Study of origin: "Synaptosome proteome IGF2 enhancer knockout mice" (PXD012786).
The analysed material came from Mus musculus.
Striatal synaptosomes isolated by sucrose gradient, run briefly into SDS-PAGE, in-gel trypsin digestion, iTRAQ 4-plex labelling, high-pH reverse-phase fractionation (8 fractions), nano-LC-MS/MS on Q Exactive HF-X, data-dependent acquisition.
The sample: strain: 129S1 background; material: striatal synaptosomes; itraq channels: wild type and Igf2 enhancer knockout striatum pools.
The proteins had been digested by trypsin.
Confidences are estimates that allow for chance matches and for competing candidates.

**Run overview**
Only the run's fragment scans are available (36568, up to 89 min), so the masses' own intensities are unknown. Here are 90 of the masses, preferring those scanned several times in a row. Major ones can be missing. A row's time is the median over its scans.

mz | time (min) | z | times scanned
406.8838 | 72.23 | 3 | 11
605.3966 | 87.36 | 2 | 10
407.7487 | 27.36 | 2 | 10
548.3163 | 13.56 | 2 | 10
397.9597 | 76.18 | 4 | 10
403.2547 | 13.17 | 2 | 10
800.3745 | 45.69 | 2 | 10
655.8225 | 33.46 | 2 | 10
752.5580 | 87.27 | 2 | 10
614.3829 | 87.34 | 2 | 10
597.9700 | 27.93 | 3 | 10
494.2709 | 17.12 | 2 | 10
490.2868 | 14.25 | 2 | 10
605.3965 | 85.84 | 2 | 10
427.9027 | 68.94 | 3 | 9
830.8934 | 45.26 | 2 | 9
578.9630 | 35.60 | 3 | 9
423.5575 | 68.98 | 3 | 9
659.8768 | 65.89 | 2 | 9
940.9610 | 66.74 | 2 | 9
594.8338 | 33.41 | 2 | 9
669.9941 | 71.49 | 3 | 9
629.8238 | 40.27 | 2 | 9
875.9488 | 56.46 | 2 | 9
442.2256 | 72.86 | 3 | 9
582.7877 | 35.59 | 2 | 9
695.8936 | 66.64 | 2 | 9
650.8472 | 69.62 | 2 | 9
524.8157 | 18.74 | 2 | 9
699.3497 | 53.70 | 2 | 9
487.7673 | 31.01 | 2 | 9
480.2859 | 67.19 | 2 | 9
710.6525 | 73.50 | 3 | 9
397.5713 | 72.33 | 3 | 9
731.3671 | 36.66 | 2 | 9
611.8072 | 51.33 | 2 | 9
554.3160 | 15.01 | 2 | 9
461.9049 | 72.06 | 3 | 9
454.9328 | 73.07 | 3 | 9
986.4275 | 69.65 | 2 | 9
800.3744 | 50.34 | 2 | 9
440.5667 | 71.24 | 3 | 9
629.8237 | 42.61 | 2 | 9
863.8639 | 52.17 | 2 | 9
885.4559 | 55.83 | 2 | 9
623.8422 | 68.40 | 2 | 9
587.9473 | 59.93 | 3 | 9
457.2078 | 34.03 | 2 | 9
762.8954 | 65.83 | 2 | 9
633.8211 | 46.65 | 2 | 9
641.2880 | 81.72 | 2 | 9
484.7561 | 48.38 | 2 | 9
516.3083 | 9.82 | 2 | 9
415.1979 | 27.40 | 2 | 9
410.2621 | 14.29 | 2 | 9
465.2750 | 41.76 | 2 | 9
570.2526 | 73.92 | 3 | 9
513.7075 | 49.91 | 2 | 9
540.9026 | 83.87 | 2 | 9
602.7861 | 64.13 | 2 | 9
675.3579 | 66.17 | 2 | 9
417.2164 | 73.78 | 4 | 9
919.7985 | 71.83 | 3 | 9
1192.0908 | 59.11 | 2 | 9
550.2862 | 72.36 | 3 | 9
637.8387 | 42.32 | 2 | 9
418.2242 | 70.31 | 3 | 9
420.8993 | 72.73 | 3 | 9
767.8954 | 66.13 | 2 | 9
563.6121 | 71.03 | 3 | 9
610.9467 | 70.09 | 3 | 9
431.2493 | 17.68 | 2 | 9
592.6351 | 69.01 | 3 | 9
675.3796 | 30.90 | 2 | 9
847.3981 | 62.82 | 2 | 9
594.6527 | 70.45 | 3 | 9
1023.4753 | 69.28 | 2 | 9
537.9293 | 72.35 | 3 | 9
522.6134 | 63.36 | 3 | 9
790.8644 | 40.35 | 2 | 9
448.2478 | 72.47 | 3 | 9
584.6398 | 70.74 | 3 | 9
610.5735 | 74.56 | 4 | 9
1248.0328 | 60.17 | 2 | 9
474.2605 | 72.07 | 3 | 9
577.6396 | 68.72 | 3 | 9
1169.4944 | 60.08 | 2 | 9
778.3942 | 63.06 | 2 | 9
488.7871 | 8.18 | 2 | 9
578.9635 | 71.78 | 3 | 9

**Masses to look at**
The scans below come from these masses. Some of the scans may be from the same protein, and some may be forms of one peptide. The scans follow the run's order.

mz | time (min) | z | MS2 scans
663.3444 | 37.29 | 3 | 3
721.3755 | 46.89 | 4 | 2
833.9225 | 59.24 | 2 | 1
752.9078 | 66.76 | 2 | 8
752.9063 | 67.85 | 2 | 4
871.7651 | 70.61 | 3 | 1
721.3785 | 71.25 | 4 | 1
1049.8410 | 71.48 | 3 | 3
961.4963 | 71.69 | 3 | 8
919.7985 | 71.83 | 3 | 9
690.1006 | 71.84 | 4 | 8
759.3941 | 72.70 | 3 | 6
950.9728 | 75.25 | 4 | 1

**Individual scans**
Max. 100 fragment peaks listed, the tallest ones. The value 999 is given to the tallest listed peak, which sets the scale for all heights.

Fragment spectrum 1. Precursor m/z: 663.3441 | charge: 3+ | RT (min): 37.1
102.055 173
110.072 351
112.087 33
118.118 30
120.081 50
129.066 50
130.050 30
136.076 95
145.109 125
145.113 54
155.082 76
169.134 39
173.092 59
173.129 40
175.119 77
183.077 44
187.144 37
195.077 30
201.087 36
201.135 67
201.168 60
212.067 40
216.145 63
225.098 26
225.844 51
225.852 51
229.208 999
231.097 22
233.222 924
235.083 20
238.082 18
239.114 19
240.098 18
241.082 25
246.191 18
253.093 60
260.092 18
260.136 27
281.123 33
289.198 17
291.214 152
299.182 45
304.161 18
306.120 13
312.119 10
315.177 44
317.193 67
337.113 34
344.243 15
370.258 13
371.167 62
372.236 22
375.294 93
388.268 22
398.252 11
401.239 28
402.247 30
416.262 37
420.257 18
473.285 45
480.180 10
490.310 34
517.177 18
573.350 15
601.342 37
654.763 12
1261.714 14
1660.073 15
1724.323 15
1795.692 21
Likeliest peptide: (itraq4)-ATVGQAEEATIDHTEK(itraq4)
Assignment confidence: good
Protein: A-kinase anchor protein 5 (Akap5, D3YVF0)
Peaks accounted for: y_1 at 291.214, y_2 at 420.257, b_1 at 216.145, b_2 at 317.193, b_3 at 416.262, b_4 at 473.285, b_5 at 601.342, y_2-H2O at 402.247, b_2-H2O at 299.182, b_3-H2O at 398.252, a_2 at 289.198, a_3 at 388.268, a_5 at 573.350, imm. E at 102.055, imm. H at 110.072, whole tag at 145.109

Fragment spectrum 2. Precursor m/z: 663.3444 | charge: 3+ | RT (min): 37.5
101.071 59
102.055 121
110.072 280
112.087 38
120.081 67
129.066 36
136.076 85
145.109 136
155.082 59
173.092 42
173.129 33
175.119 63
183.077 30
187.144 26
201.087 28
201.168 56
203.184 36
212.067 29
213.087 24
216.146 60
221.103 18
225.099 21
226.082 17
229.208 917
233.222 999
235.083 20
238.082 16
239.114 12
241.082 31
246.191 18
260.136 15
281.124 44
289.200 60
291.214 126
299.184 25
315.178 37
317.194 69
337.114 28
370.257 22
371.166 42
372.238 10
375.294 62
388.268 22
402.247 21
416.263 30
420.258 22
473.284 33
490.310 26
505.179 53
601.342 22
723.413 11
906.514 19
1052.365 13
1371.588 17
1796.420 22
The same precursor as scan 1 and at about the same time. Recurring here: scan 1's b_1, b_2, b_3, b_4, b_5, y_1 and y_2.
Likeliest peptide: (itraq4)-ATVGQAEEATIDHTEK(itraq4)
Assignment confidence: good
Protein: A-kinase anchor protein 5 (Akap5, D3YVF0)
Peaks accounted for: y_1 at 291.214, y_2 at 420.258, b_1 at 216.146, b_2 at 317.194, b_3 at 416.263, b_4 at 473.284, b_5 at 601.342, y_2-H2O at 402.247, b_2-H2O at 299.184, a_2 at 289.200, a_3 at 388.268, imm. Q at 101.071, imm. E at 102.055, imm. H at 110.072, whole tag at 145.109

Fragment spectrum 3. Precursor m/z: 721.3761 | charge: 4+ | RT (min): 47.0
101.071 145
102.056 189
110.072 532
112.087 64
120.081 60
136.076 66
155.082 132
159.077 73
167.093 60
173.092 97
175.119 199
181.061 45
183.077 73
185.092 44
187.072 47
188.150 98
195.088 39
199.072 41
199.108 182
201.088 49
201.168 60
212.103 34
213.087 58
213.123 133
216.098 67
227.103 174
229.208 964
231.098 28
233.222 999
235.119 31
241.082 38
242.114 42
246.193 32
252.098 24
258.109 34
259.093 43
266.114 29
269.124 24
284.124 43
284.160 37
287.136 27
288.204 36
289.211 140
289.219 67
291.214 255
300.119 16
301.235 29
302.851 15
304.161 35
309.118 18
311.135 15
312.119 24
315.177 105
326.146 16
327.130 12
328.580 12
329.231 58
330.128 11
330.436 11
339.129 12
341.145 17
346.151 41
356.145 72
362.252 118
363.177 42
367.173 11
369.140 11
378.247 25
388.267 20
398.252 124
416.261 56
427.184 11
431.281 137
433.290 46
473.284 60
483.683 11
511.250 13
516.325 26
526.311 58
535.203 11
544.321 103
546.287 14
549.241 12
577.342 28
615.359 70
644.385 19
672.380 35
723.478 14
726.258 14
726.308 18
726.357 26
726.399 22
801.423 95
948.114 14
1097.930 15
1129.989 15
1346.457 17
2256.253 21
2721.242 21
Likeliest peptide: (itraq4)-ALSQAGEATAGHPEEATVIQAESQAK(itraq4)
Assignment confidence: good
Protein: A-kinase anchor protein 5 (Akap5, D3YVF0)
Peaks accounted for: y_1 at 291.214, y_2 at 362.252, y_4 at 577.342, b_2 at 329.231, b_3 at 416.261, b_4 at 544.321, b_5 at 615.359, b_6 at 672.380, b_7 at 801.423, y_3-NH3 at 473.284, b_3-H2O at 398.252, b_4-H2O at 526.311, a_1 at 188.150, a_2 at 301.235, a_3 at 388.267, a_4 at 516.325, a_6 at 644.385, int AGE at 258.109, int SQA-H2O at 269.124, int SQA at 287.136, int EEA-H2O at 312.119, int EEA at 330.128, int PEE at 356.145, int AGHP at 363.177, int TAGH at 367.173, int PEEA at 427.184, imm. Q at 101.071, imm. E at 102.056, imm. H at 110.072

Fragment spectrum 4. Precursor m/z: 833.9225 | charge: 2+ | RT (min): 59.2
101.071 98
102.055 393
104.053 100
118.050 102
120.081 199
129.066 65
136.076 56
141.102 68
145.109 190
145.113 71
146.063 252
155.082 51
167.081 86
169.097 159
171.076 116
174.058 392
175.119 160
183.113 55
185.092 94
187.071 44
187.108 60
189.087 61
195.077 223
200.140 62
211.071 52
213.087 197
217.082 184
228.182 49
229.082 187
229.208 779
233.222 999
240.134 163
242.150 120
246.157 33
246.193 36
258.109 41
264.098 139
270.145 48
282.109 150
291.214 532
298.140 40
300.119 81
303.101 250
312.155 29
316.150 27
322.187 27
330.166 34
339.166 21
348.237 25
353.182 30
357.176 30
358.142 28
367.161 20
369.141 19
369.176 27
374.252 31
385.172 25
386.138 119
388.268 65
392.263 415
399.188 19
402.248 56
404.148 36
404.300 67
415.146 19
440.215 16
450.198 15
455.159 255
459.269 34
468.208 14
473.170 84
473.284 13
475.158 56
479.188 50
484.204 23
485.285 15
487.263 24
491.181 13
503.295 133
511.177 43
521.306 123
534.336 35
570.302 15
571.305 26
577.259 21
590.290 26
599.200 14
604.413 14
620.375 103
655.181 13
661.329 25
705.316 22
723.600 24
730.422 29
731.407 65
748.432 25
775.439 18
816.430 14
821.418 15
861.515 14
Likeliest peptide: (ac)-METSVSEIQVETK(itraq4)
Assignment confidence: firm
Protein: A-kinase anchor protein 5 (Akap5, D3YVF0)
Peaks accounted for: y_1 at 291.214, y_2 at 392.263, y_3 at 521.306, y_4 at 620.375, y_5 at 748.432, y_6 at 861.515, b_1 at 174.058, b_2 at 303.101, b_3 at 404.148, b_4 at 491.181, y_2-H2O at 374.252, y_3-H2O at 503.295, y_5-H2O at 730.422, y_5-NH3 at 731.407, b_3-H2O at 386.138, b_4-H2O at 473.170, a_1 at 146.063, int VSE-H2O at 298.140, int SEI-H2O at 312.155, int VSE at 316.150, int SEI at 330.166, int QVE-H2O at 339.166, int QVE at 357.176, imm. Q at 101.071, imm. E at 102.055, imm. M at 104.053, whole tag at 145.109

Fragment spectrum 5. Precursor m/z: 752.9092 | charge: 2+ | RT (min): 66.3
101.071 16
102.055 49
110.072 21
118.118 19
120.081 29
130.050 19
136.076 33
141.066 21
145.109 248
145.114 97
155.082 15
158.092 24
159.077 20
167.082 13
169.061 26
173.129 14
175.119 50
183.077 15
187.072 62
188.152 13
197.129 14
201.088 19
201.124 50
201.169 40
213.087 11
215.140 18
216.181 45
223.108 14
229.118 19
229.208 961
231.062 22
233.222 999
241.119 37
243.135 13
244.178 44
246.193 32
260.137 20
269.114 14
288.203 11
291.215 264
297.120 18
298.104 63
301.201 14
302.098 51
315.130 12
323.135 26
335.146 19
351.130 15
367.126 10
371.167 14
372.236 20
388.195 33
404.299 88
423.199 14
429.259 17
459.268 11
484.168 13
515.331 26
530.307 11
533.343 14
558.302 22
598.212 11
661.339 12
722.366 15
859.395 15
Likeliest peptide: (itraq4)-VQGEADDLEIK(itraq4)
Assignment confidence: good
Protein: A-kinase anchor protein 5 (Akap5, D3YVF0)
Peaks accounted for: y_1 at 291.215, y_2 at 404.299, y_3 at 533.343, b_1 at 244.178, b_2 at 372.236, b_3 at 429.259, b_4 at 558.302, b_7 at 859.395, y_3-H2O at 515.331, a_1 at 216.181, a_4 at 530.307, imm. Q at 101.071, imm. E at 102.055, whole tag at 145.109

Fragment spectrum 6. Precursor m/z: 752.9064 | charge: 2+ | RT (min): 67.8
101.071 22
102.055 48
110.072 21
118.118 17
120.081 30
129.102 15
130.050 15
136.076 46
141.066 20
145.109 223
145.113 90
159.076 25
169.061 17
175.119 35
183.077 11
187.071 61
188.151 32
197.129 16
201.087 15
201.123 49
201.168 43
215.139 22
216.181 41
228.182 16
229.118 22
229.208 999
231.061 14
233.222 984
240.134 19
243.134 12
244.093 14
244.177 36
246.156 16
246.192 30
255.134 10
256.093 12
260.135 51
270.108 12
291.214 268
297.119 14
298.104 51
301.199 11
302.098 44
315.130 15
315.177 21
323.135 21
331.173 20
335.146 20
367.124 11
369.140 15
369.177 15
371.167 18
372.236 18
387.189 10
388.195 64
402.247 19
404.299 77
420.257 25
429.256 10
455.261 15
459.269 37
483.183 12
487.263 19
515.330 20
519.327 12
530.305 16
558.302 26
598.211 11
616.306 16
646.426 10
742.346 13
The same precursor as scan 5. Recurring here: scan 5's b_1, b_2, b_3, b_4, y_1 and y_2.
Likeliest peptide: (itraq4)-VQGEADDLEIK(itraq4)
Assignment confidence: good
Protein: A-kinase anchor protein 5 (Akap5, D3YVF0)
Peaks accounted for: y_1 at 291.214, y_2 at 404.299, y_4 at 646.426, b_1 at 244.177, b_2 at 372.236, b_3 at 429.256, b_4 at 558.302, y_3-H2O at 515.330, a_1 at 216.181, a_4 at 530.305, imm. Q at 101.071, imm. E at 102.055, whole tag at 145.109

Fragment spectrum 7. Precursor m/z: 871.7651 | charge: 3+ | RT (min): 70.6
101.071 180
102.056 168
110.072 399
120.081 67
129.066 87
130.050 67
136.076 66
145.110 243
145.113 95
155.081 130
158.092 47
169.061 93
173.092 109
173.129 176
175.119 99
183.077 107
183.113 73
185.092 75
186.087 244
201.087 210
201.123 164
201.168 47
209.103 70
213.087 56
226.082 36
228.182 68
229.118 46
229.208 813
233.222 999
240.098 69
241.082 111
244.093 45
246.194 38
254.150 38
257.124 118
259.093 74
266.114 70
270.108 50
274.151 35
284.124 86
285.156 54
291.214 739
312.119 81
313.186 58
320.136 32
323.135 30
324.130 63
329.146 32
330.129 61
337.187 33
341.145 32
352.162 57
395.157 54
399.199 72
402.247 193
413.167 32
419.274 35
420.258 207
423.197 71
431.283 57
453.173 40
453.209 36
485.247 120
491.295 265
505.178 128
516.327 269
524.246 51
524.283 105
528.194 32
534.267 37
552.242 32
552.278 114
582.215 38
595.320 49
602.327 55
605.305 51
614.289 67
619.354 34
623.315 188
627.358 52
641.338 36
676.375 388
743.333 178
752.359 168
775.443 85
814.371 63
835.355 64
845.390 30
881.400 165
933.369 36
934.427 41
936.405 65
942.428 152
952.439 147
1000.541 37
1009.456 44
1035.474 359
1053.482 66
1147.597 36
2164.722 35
Likeliest peptide: VTVDHAEEATVGQAEEATVGQAEK(itraq4)
Assignment confidence: firm
Protein: A-kinase anchor protein 5 (Akap5, D3YVF0)
Peaks accounted for: y_1 at 291.214, y_2 at 420.258, y_3 at 491.295, y_4 at 619.354, y_5 at 676.375, y_6 at 775.443, b_2 at 201.123, b_5 at 552.278, b_6 at 623.315, b_7 at 752.359, b_8 at 881.400, b_9 at 952.439, b_10 at 1053.482, y_2-H2O at 402.247, y_4-NH3 at 602.327, b_2-H2O at 183.113, b_5-H2O at 534.267, b_6-H2O at 605.305, b_9-H2O at 934.427, b_10-H2O at 1035.474, a_2 at 173.129, a_5 at 524.283, a_6 at 595.320, int GQA at 257.124, int VGQ at 285.156, int AEE-H2O at 312.119, int DHA at 324.130, int QAE at 329.146, int AEE at 330.129, int VDH at 352.162, int VDHA at 423.197, int DHAE at 453.173, int TVDH at 453.209, imm. Q at 101.071, imm. E at 102.056, imm. H at 110.072, whole tag at 145.110

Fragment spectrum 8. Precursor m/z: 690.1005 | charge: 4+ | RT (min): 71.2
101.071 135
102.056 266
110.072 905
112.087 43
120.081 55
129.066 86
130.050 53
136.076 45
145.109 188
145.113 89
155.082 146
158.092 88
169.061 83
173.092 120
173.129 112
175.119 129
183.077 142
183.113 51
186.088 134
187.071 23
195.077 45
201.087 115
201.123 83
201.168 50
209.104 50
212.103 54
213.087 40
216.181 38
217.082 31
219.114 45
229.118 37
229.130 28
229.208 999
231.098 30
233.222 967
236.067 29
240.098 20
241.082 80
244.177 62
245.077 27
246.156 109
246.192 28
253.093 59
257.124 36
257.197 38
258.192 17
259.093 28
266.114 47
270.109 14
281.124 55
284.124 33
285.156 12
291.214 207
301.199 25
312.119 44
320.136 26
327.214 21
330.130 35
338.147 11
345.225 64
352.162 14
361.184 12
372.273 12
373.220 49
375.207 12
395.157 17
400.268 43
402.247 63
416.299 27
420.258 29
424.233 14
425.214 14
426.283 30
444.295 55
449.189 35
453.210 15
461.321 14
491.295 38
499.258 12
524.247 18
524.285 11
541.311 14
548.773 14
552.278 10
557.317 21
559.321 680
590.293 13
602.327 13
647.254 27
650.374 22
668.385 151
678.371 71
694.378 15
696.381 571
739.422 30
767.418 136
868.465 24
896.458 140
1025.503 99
Compared with scan 7, the neutral mass is about 144.10 Da heavier. The peaks in common include scan 7's y_1, y_2 and y_3. Shifted by that mass: scan 7's b_2 to 345.225, b_5 to 696.381, b_6 to 767.418, b_7 to 896.458, b_8 to 1025.503.
Likeliest peptide: (itraq4)-VTVDHAEEATVGQAEEATVGQAEK(itraq4)
Assignment confidence: firm
Protein: A-kinase anchor protein 5 (Akap5, D3YVF0)
Peaks accounted for: y_1 at 291.214, y_2 at 420.258, y_3 at 491.295, b_1 at 244.177, b_2 at 345.225, b_3 at 444.295, b_4 at 559.321, b_5 at 696.381, b_6 at 767.418, b_7 at 896.458, b_8 at 1025.503, b_9^2 at 548.773, y_2-H2O at 402.247, y_4-NH3 at 602.327, b_2-H2O at 327.214, b_3-H2O at 426.283, b_4-H2O at 541.311, b_5-H2O at 678.371, b_6-H2O^2 at 375.207, b_10-H2O^2 at 590.293, a_1 at 216.181, a_3 at 416.299, a_5 at 668.385, a_6 at 739.422, a_7 at 868.465, int GQA at 257.124, int VGQ at 285.156, int AEE-H2O at 312.119, int HAE-H2O at 320.136, int AEE at 330.130, int HAE at 338.147, int VDH at 352.162, int TVDH at 453.210, imm. Q at 101.071, imm. E at 102.056, imm. H at 110.072, whole tag at 145.109

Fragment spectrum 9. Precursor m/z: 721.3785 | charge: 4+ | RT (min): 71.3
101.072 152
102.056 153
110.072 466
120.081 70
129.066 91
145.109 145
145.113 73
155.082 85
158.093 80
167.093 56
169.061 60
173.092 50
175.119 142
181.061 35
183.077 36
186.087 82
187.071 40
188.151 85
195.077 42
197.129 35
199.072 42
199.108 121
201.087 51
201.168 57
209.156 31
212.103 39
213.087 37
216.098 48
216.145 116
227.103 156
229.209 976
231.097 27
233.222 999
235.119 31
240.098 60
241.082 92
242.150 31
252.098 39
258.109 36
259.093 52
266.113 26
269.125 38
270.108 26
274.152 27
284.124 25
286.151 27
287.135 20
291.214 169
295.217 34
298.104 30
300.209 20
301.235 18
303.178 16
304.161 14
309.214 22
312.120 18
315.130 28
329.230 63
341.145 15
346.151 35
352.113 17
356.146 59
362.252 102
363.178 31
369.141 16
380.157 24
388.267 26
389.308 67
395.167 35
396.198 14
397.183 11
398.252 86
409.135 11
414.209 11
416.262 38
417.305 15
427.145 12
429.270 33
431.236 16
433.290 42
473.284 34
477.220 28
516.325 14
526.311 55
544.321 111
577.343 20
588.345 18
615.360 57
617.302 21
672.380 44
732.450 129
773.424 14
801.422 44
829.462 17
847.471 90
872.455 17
The same precursor as scan 3, but 24 min later. Recurring here: scan 3's b_3, b_4, b_5, b_6, b_7, y_1, y_2 and y_4.
Likeliest peptide: (itraq4)-ALSQAGEATAGHPEEATVIQAESQAK(itraq4)
Assignment confidence: good
Protein: A-kinase anchor protein 5 (Akap5, D3YVF0)
Peaks accounted for: y_1 at 291.214, y_2 at 362.252, y_4 at 577.343, b_1 at 216.145, b_2 at 329.230, b_3 at 416.262, b_4 at 544.321, b_5 at 615.360, b_6 at 672.380, b_7 at 801.422, b_8 at 872.455, y_3-NH3 at 473.284, b_3-H2O at 398.252, b_4-H2O at 526.311, a_1 at 188.151, a_2 at 301.235, a_3 at 388.267, a_4 at 516.325, a_7 at 773.424, int AGE-H2O at 240.098, int AGE at 258.109, int SQA-H2O at 269.125, int SQA at 287.135, int PEE at 356.146, int AGHP at 363.178, imm. Q at 101.072, imm. E at 102.056, imm. H at 110.072, whole tag at 145.109

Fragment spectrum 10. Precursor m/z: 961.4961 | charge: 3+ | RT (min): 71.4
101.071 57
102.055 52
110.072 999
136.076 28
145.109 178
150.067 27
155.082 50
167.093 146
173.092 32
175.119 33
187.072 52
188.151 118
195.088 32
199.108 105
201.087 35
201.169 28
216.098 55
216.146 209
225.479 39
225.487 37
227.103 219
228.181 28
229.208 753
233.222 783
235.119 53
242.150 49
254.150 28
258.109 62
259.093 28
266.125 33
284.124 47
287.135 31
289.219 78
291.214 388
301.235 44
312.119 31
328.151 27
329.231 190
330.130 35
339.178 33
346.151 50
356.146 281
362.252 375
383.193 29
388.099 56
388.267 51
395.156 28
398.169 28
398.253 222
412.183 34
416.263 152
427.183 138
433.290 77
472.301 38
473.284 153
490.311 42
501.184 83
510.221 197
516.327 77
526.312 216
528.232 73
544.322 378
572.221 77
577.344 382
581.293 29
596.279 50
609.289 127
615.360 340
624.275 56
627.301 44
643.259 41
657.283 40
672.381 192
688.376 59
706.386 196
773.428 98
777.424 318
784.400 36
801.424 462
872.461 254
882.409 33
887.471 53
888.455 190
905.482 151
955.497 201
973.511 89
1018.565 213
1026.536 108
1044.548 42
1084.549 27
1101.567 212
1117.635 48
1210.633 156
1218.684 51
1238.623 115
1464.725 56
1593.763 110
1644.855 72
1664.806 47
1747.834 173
Same neutral mass as scan 3, at another charge, but 24 min later. Shared peaks include that scan's b_3, b_4, b_5, b_6, b_7, y_1, y_2 and y_4.
Likeliest peptide: (itraq4)-ALSQAGEATAGHPEEATVIQAESQAK(itraq4)
Assignment confidence: firm
Protein: A-kinase anchor protein 5 (Akap5, D3YVF0)
Peaks accounted for: y_1 at 291.214, y_2 at 362.252, y_3 at 490.311, y_4 at 577.344, y_5 at 706.386, y_6 at 777.424, y_7 at 905.482, y_8 at 1018.565, y_9 at 1117.635, y_10 at 1218.684, y_14 at 1644.855, y_17^2 at 955.497, b_1 at 216.146, b_2 at 329.231, b_3 at 416.263, b_4 at 544.322, b_5 at 615.360, b_6 at 672.381, b_7 at 801.424, b_8 at 872.461, b_9 at 973.511, b_10 at 1044.548, b_11 at 1101.567, b_12 at 1238.623, b_14 at 1464.725, b_15 at 1593.763, b_16 at 1664.806, y_3-H2O at 472.301, y_3-NH3 at 473.284, y_5-H2O at 688.376, y_7-H2O at 887.471, y_7-NH3 at 888.455, b_3-H2O at 398.253, b_4-H2O at 526.312, b_7-NH3 at 784.400, b_10-H2O at 1026.536, b_11-NH3 at 1084.549, b_17-H2O at 1747.834, a_1 at 188.151, a_2 at 301.235, a_3 at 388.267, a_4 at 516.327, a_7 at 773.428, a_12 at 1210.633, int AT-H2O at 155.082, int GH-CO at 167.093, int AT at 173.092, int GE at 187.072, int GH at 195.088, int PE-CO at 199.108, int EA at 201.087, int SQ at 216.098, int PE at 227.103, int HP at 235.119, int IQ at 242.150, int AGE at 258.109, int EE at 259.093, int AGH at 266.125, int SQA at 287.135, int EEA-H2O at 312.119, int EEA at 330.130, int PEE at 356.146, int PEEA at 427.183, int PEEAT at 528.232, int PEEATV at 627.301, imm. Q at 101.071, imm. E at 102.055, imm. H at 110.072, whole tag at 145.109

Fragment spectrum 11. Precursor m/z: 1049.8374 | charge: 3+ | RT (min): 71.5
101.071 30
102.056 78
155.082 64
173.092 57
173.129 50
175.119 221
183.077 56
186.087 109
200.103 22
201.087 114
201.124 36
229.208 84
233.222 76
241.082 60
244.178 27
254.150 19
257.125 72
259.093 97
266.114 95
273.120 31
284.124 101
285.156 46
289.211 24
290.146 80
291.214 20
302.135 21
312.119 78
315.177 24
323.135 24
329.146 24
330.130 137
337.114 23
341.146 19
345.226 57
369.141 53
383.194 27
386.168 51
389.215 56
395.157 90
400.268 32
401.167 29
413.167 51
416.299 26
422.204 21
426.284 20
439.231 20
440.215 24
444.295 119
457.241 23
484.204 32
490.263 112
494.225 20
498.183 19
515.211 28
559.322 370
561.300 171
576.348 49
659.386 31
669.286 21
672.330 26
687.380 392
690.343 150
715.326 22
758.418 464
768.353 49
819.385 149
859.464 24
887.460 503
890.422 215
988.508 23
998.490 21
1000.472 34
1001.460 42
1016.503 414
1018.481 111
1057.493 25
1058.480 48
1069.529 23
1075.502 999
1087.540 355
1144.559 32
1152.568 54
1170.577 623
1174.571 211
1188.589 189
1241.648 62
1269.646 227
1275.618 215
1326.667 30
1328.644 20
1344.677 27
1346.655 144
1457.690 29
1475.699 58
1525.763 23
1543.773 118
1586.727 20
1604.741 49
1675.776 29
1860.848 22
Likeliest peptide: (itraq4)-VTVDQAEEPTVDQAEEAIS(ph)SHAPDLK(itraq4)
Assignment confidence: speculative
Not ruled out: (itraq4)-VTVDQAEEPTVDQAEEAISS(ph)HAPDLK(itraq4) (speculative); (itraq4)-VTVDQAEEPT(ph)VDQAEEAISSHAPDLK(itraq4) (speculative)
The doubt is over which residue is modified.
Protein: A-kinase anchor protein 5 (Akap5, D3YVF0)
Peaks accounted for (first sequence): y_1 at 291.214, b_1 at 244.178, b_2 at 345.226, b_3 at 444.295, b_4 at 559.322, b_5 at 687.380, b_6 at 758.418, b_7 at 887.460, b_8 at 1016.503, y_9-NH3 at 1174.571, y_18-H2O^2 at 1057.493, b_3-H2O at 426.284, b_8-H2O at 998.490, a_3 at 416.299, a_5 at 659.386, a_7 at 859.464, a_8 at 988.508, int APD at 284.124, int AEE-H2O at 312.119, int QAE at 329.146, int AEE at 330.130, int AEEA at 401.167, imm. Q at 101.071, imm. E at 102.056

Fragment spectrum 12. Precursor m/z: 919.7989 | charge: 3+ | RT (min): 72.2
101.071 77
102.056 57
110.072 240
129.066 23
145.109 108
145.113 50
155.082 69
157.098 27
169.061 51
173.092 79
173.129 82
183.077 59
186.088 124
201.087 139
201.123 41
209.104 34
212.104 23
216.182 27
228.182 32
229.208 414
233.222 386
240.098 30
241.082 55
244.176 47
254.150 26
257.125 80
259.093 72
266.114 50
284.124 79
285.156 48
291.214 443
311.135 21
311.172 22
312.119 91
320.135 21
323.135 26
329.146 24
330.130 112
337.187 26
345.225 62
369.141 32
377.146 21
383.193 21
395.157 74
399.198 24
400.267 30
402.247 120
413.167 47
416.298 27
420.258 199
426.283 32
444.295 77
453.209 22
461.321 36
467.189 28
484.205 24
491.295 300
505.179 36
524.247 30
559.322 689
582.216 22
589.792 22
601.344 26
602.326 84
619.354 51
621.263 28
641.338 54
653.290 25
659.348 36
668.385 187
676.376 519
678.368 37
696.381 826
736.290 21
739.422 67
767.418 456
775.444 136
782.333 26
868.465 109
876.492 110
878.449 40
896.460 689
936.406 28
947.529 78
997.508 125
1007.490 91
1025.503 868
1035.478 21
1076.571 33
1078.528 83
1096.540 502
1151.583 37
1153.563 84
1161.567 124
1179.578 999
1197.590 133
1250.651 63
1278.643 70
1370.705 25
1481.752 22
Same neutral mass as scan 8, at another charge. The peaks in common include scan 8's b_4, b_5, b_6, b_7, b_8, y_1, y_2 and y_3.
Likeliest peptide: (itraq4)-VTVDHAEEATVGQAEEATVGQAEK(itraq4)
Assignment confidence: firm
Protein: A-kinase anchor protein 5 (Akap5, D3YVF0)
Peaks accounted for: y_1 at 291.214, y_2 at 420.258, y_3 at 491.295, y_4 at 619.354, y_5 at 676.376, y_6 at 775.444, y_7 at 876.492, y_8 at 947.529, y_9 at 1076.571, b_1 at 244.176, b_2 at 345.225, b_3 at 444.295, b_4 at 559.322, b_5 at 696.381, b_6 at 767.418, b_7 at 896.460, b_8 at 1025.503, b_9 at 1096.540, b_10 at 1197.590, y_2-H2O at 402.247, y_4-H2O at 601.344, y_4-NH3 at 602.326, y_5-NH3 at 659.348, b_3-H2O at 426.283, b_5-H2O at 678.368, b_7-H2O at 878.449, b_8-H2O at 1007.490, b_9-H2O at 1078.528, b_10-H2O at 1179.578, b_11-H2O at 1278.643, a_1 at 216.182, a_3 at 416.298, a_5 at 668.385, a_6 at 739.422, a_7 at 868.465, a_8 at 997.508, int AT-H2O at 155.082, int VG at 157.098, int AT at 173.092, int TV-CO at 173.129, int AE-H2O at 183.077, int GQ at 186.088, int AE at 201.087, int TV at 201.123, int HA at 209.104, int EE-H2O at 241.082, int GQA at 257.125, int EE at 259.093, int VGQ at 285.156, int QAE-H2O at 311.135, int AEE-H2O at 312.119, int QAE at 329.146, int AEE at 330.130, int TVDH at 453.209, int HAEE at 467.189, imm. Q at 101.071, imm. E at 102.056, imm. H at 110.072, whole tag at 145.109

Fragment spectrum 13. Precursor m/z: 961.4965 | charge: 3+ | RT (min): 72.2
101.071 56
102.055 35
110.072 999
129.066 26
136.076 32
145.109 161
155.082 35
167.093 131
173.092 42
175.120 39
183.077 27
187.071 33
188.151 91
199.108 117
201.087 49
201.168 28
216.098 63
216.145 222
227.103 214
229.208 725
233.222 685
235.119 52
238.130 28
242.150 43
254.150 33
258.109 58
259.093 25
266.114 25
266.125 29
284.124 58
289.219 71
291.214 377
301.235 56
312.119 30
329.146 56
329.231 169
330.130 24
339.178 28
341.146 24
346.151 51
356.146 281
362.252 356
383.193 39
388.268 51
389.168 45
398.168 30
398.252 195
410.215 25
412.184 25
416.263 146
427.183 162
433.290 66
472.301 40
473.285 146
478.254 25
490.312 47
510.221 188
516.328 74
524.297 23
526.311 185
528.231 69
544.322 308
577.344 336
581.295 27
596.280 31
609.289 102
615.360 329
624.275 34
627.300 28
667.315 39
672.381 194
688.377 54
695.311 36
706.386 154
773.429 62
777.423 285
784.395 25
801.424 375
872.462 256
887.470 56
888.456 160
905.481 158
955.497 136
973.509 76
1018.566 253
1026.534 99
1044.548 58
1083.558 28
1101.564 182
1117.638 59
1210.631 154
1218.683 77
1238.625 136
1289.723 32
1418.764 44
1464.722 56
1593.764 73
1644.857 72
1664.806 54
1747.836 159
Same precursor as scan 10. The peaks in common include scan 10's y_5, y_6, y_7, y_8, y_9, y_10, y_14 and y_17^2.
Likeliest peptide: (itraq4)-ALSQAGEATAGHPEEATVIQAESQAK(itraq4)
Assignment confidence: firm
Protein: A-kinase anchor protein 5 (Akap5, D3YVF0)
Peaks accounted for: y_1 at 291.214, y_2 at 362.252, y_3 at 490.312, y_4 at 577.344, y_5 at 706.386, y_6 at 777.423, y_7 at 905.481, y_8 at 1018.566, y_9 at 1117.638, y_10 at 1218.683, y_11 at 1289.723, y_12 at 1418.764, y_14 at 1644.857, y_17^2 at 955.497, b_1 at 216.145, b_2 at 329.231, b_3 at 416.263, b_4 at 544.322, b_5 at 615.360, b_6 at 672.381, b_7 at 801.424, b_8 at 872.462, b_9 at 973.509, b_10 at 1044.548, b_11 at 1101.564, b_12 at 1238.625, b_14 at 1464.722, b_15 at 1593.764, b_16 at 1664.806, y_3-H2O at 472.301, y_3-NH3 at 473.285, y_5-H2O at 688.377, y_7-H2O at 887.470, y_7-NH3 at 888.456, b_3-H2O at 398.252, b_4-H2O at 526.311, b_7-NH3 at 784.395, b_10-H2O at 1026.534, b_11-H2O at 1083.558, b_17-H2O at 1747.836, a_1 at 188.151, a_2 at 301.235, a_3 at 388.268, a_4 at 516.328, a_7 at 773.429, a_12 at 1210.631, int AG at 129.066, int AT-H2O at 155.082, int AT at 173.092, int EA-H2O at 183.077, int GE at 187.071, int PE-CO at 199.108, int EA at 201.087, int SQ at 216.098, int PE at 227.103, int HP at 235.119, int IQ at 242.150, int AGE at 258.109, int EE at 259.093, int AGH at 266.125, int EEA-H2O at 312.119, int QAE at 329.146, int EEA at 330.130, int PEE at 356.146, int PEEA at 427.183, int PEEAT at 528.231, int PEEATV at 627.300, imm. Q at 101.071, imm. E at 102.055, imm. H at 110.072, whole tag at 145.109

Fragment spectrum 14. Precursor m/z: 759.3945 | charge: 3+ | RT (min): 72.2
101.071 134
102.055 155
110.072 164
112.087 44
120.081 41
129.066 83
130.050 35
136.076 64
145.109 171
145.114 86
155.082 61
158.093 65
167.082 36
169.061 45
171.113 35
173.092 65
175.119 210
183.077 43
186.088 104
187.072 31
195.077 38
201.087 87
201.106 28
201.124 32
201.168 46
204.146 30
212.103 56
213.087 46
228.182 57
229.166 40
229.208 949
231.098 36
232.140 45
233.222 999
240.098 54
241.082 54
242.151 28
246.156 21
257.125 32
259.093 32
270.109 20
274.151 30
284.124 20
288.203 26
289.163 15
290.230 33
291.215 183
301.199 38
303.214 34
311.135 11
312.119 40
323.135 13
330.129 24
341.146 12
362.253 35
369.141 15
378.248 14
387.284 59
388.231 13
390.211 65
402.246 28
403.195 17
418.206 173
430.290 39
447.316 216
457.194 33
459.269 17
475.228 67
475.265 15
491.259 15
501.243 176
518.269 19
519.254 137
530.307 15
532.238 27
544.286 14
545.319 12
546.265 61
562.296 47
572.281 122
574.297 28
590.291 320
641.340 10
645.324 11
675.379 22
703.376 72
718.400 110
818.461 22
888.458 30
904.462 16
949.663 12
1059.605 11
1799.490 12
Likeliest peptide: (itraq4)-SGETALGQAEEAAVGQADK(itraq4)R
Assignment confidence: firm
Protein: A-kinase anchor protein 5 (Akap5, D3YVF0)
Peaks accounted for: y_1 at 175.119, y_2 at 447.316, y_6 at 818.461, y_7^2 at 459.269, y_9 at 1059.605, y_9^2 at 530.307, b_1 at 232.140, b_2 at 289.163, b_3 at 418.206, b_4 at 519.254, b_5 at 590.291, b_6 at 703.376, b_8 at 888.458, y_1-NH3 at 158.093, y_2-NH3 at 430.290, y_3-NH3 at 545.319, b_4-H2O at 501.243, b_5-H2O at 572.281, a_1 at 204.146, a_3 at 390.211, a_4 at 491.259, a_5 at 562.296, a_6 at 675.379, int ALG at 242.151, int GQA at 257.125, int AEE-H2O at 312.119, int AEE at 330.129, imm. Q at 101.071, imm. E at 102.055, imm. R-NH3 at 112.087, whole tag at 145.109

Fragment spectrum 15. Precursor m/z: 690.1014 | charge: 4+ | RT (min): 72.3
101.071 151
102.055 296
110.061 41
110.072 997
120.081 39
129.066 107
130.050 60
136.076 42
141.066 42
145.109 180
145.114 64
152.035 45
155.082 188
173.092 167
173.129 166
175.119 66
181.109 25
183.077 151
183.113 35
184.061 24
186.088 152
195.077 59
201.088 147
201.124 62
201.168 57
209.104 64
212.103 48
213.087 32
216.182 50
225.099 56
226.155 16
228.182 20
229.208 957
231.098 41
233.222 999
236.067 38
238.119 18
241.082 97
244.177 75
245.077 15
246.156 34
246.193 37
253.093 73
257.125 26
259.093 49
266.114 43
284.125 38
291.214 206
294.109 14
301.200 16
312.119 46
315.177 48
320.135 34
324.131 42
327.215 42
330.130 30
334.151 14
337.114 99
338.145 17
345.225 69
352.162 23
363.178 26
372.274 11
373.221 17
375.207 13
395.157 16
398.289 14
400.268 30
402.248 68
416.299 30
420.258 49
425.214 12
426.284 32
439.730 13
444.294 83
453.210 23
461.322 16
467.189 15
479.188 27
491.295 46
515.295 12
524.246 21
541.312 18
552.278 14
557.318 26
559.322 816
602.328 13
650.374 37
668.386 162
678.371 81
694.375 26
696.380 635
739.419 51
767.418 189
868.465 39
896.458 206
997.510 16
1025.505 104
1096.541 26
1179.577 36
Same neutral mass as scan 12, in a different charge state and at about the same time. Shared peaks include scan 12's b_5, b_6, b_7, b_8, b_9, y_1, y_2 and y_3.
Likeliest peptide: (itraq4)-VTVDHAEEATVGQAEEATVGQAEK(itraq4)
Assignment confidence: firm
Protein: A-kinase anchor protein 5 (Akap5, D3YVF0)
Peaks accounted for: y_1 at 291.214, y_2 at 420.258, y_3 at 491.295, b_1 at 244.177, b_2 at 345.225, b_3 at 444.294, b_4 at 559.322, b_5 at 696.380, b_6 at 767.418, b_7 at 896.458, b_8 at 1025.505, b_9 at 1096.541, y_2-H2O at 402.248, y_4-NH3 at 602.328, b_2-H2O at 327.215, b_3-H2O at 426.284, b_4-H2O at 541.312, b_5-H2O at 678.371, b_6-H2O^2 at 375.207, b_7-H2O^2 at 439.730, b_10-H2O at 1179.577, a_1 at 216.182, a_3 at 416.299, a_5 at 668.386, a_6 at 739.419, a_7 at 868.465, a_8 at 997.510, int GQA at 257.125, int AEE-H2O at 312.119, int HAE-H2O at 320.135, int DHA at 324.131, int AEE at 330.130, int HAE at 338.145, int VDH at 352.162, int TVDH at 453.210, int HAEE at 467.189, imm. Q at 101.071, imm. E at 102.055, imm. H at 110.072, whole tag at 145.109

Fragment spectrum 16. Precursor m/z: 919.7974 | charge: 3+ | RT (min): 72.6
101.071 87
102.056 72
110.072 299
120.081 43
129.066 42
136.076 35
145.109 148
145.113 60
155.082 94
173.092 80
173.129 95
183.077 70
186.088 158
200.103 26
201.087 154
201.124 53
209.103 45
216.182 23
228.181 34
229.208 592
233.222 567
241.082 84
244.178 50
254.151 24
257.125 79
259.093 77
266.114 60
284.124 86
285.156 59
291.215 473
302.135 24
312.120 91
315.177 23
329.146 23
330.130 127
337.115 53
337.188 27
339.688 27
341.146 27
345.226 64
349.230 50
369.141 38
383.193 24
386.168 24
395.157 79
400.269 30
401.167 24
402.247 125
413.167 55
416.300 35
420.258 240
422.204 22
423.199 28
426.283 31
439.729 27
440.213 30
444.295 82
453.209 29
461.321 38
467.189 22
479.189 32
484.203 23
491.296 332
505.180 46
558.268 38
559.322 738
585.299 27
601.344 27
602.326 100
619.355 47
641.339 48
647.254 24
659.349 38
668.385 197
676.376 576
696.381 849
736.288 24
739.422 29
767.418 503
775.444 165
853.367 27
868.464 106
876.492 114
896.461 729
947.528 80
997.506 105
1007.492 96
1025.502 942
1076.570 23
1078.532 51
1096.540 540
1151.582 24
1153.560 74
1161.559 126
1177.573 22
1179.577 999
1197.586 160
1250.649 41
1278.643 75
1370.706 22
The same neutral mass as scan 8, in a different charge state. Recurring here: scan 8's b_4, b_5, b_6, b_7, b_8, y_1, y_2 and y_3.
Likeliest peptide: (itraq4)-VTVDHAEEATVGQAEEATVGQAEK(itraq4)
Assignment confidence: firm
Protein: A-kinase anchor protein 5 (Akap5, D3YVF0)
Peaks accounted for: y_1 at 291.215, y_2 at 420.258, y_3 at 491.296, y_4 at 619.355, y_5 at 676.376, y_6 at 775.444, y_7 at 876.492, y_8 at 947.528, y_9 at 1076.570, b_1 at 244.178, b_2 at 345.226, b_3 at 444.295, b_4 at 559.322, b_5 at 696.381, b_6 at 767.418, b_7 at 896.461, b_8 at 1025.502, b_9 at 1096.540, b_10 at 1197.586, y_2-H2O at 402.247, y_4-H2O at 601.344, y_4-NH3 at 602.326, y_5-NH3 at 659.349, b_3-H2O at 426.283, b_5-H2O^2 at 339.688, b_7-H2O^2 at 439.729, b_8-H2O at 1007.492, b_9-H2O at 1078.532, b_10-H2O at 1179.577, b_11-H2O at 1278.643, a_1 at 216.182, a_3 at 416.300, a_5 at 668.385, a_6 at 739.422, a_7 at 868.464, a_8 at 997.506, int AT-H2O at 155.082, int AT at 173.092, int TV-CO at 173.129, int AE-H2O at 183.077, int GQ at 186.088, int QA at 200.103, int AE at 201.087, int TV at 201.124, int HA at 209.103, int EE-H2O at 241.082, int GQA at 257.125, int EE at 259.093, int EAT-H2O at 284.124, int VGQ at 285.156, int EAT at 302.135, int AEE-H2O at 312.120, int QAE at 329.146, int AEE at 330.130, int GQAE at 386.168, int AEEA at 401.167, int VDHA at 423.199, int TVDH at 453.209, int HAEE at 467.189, imm. Q at 101.071, imm. E at 102.056, imm. H at 110.072, whole tag at 145.109

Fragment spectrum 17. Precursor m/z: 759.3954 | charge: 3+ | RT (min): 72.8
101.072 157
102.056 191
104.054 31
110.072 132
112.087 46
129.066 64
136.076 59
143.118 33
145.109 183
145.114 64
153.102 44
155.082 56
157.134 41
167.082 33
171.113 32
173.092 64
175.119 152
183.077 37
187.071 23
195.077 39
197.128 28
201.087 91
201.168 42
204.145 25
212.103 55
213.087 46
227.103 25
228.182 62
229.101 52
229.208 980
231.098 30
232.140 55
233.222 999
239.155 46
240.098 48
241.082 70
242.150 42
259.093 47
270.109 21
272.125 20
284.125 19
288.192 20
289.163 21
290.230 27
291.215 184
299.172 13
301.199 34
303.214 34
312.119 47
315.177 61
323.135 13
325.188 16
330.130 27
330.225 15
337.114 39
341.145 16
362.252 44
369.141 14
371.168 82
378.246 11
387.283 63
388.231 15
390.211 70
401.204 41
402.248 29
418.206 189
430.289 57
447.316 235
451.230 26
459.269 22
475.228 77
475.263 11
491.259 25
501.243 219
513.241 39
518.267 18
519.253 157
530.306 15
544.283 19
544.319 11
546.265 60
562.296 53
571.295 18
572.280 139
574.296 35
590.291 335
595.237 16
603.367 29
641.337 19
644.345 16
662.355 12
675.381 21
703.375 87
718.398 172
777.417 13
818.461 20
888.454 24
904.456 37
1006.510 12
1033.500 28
The same precursor as scan 14. The peaks in common include scan 14's b_5, b_6, b_8, y_1, y_2, y_6, y_7^2 and y_9^2.
Likeliest peptide: (itraq4)-SGETALGQAEEAAVGQADK(itraq4)R
Assignment confidence: firm
Protein: A-kinase anchor protein 5 (Akap5, D3YVF0)
Peaks accounted for: y_1 at 175.119, y_2 at 447.316, y_6 at 818.461, y_7^2 at 459.269, y_9^2 at 530.306, b_1 at 232.140, b_2 at 289.163, b_3 at 418.206, b_4 at 519.253, b_5 at 590.291, b_6 at 703.375, b_8 at 888.454, y_2-NH3 at 430.289, b_4-H2O at 501.243, b_5-H2O at 572.280, a_1 at 204.145, a_3 at 390.211, a_4 at 491.259, a_5 at 562.296, a_6 at 675.381, int ALG at 242.150, int EAA at 272.125, int LGQ at 299.172, int AEE-H2O at 312.119, int AEE at 330.130, imm. Q at 101.072, imm. E at 102.056, imm. R-NH3 at 112.087, whole tag at 145.109

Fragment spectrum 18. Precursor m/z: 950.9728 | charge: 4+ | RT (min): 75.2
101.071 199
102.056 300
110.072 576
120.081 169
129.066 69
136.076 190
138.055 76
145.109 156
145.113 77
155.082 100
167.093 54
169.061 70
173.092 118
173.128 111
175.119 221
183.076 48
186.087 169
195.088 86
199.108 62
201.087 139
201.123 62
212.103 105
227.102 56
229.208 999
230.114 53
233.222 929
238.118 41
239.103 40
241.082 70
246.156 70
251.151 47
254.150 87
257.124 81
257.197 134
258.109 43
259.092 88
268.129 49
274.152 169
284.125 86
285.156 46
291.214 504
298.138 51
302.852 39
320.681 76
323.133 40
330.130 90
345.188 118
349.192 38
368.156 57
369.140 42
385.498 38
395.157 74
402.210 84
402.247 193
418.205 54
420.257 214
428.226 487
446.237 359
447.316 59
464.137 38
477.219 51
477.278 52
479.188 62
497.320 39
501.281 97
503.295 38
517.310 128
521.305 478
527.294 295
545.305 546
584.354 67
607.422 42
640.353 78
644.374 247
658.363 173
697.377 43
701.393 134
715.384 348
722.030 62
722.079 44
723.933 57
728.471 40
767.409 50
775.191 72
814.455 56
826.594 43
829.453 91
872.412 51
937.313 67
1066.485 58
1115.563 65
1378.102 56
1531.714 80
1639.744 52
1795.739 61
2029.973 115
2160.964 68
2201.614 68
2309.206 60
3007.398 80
Likeliest peptide: (itraq4)-EATVVGQAEEATVDRAEEATVGQAEEATVGHTEK(itraq4)
Assignment confidence: good
Protein: A-kinase anchor protein 5 (Akap5, D3YVF0)
Peaks accounted for: y_1 at 291.214, y_2 at 420.257, y_3 at 521.305, y_4 at 658.363, y_5 at 715.384, y_6 at 814.455, b_1 at 274.152, b_2 at 345.188, b_3 at 446.237, b_4 at 545.305, b_5 at 644.374, b_6 at 701.393, b_7 at 829.453, b_18 at 2029.973, y_2-H2O at 402.247, y_3-H2O at 503.295, y_4-H2O at 640.353, y_4-H2O^2 at 320.681, y_5-H2O at 697.377, y_5-H2O^2 at 349.192, b_3-H2O at 428.226, b_4-H2O at 527.294, a_1 at 246.156, a_4 at 517.310, int AT-H2O at 155.082, int GH-CO at 167.093, int AT at 173.092, int TV-CO at 173.128, int AE-H2O at 183.076, int GQ at 186.087, int GH at 195.088, int AE at 201.087, int TV at 201.123, int EE-H2O at 241.082, int GQA at 257.124, int EE at 259.092, int VGQ at 285.156, int AEE at 330.130, int HTE at 368.156, imm. Q at 101.071, imm. E at 102.056, imm. H at 110.072, whole tag at 145.109

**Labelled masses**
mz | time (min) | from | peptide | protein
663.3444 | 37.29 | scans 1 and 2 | (itraq4)-ATVGQAEEATIDHTEK(itraq4) | Akap5
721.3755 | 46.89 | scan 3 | (itraq4)-ALSQAGEATAGHPEEATVIQAESQAK(itraq4) | Akap5
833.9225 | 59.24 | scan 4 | (ac)-METSVSEIQVETK(itraq4) | Akap5
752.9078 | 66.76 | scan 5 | (itraq4)-VQGEADDLEIK(itraq4) | Akap5
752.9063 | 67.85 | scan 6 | (itraq4)-VQGEADDLEIK(itraq4) | Akap5
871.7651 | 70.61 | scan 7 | VTVDHAEEATVGQAEEATVGQAEK(itraq4) | Akap5
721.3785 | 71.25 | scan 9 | (itraq4)-ALSQAGEATAGHPEEATVIQAESQAK(itraq4) | Akap5
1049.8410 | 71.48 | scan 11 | (itraq4)-VTVDQAEEPTVDQAEEAIS(ph)SHAPDLK(itraq4) (site uncertain) | Akap5
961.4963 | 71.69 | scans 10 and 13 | (itraq4)-ALSQAGEATAGHPEEATVIQAESQAK(itraq4) | Akap5
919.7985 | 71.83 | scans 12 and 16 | (itraq4)-VTVDHAEEATVGQAEEATVGQAEK(itraq4) | Akap5
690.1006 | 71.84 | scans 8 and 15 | (itraq4)-VTVDHAEEATVGQAEEATVGQAEK(itraq4) | Akap5
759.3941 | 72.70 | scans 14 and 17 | (itraq4)-SGETALGQAEEAAVGQADK(itraq4)R | Akap5
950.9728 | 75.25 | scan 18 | (itraq4)-EATVVGQAEEATVDRAEEATVGQAEEATVGHTEK(itraq4) | Akap5

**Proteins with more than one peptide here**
- Scans 1, 2, 3, 4, 5, 6, 7, 8, 9, 10, 11, 12, 13, 14, 15, 16, 17 and 18: 8 peptides of A-kinase anchor protein 5 (Akap5, D3YVF0). These scans cover residues 1-13, 147-157, 299-344, 378-393, 425-458, 539-562 and 611-636 of its 745 residues.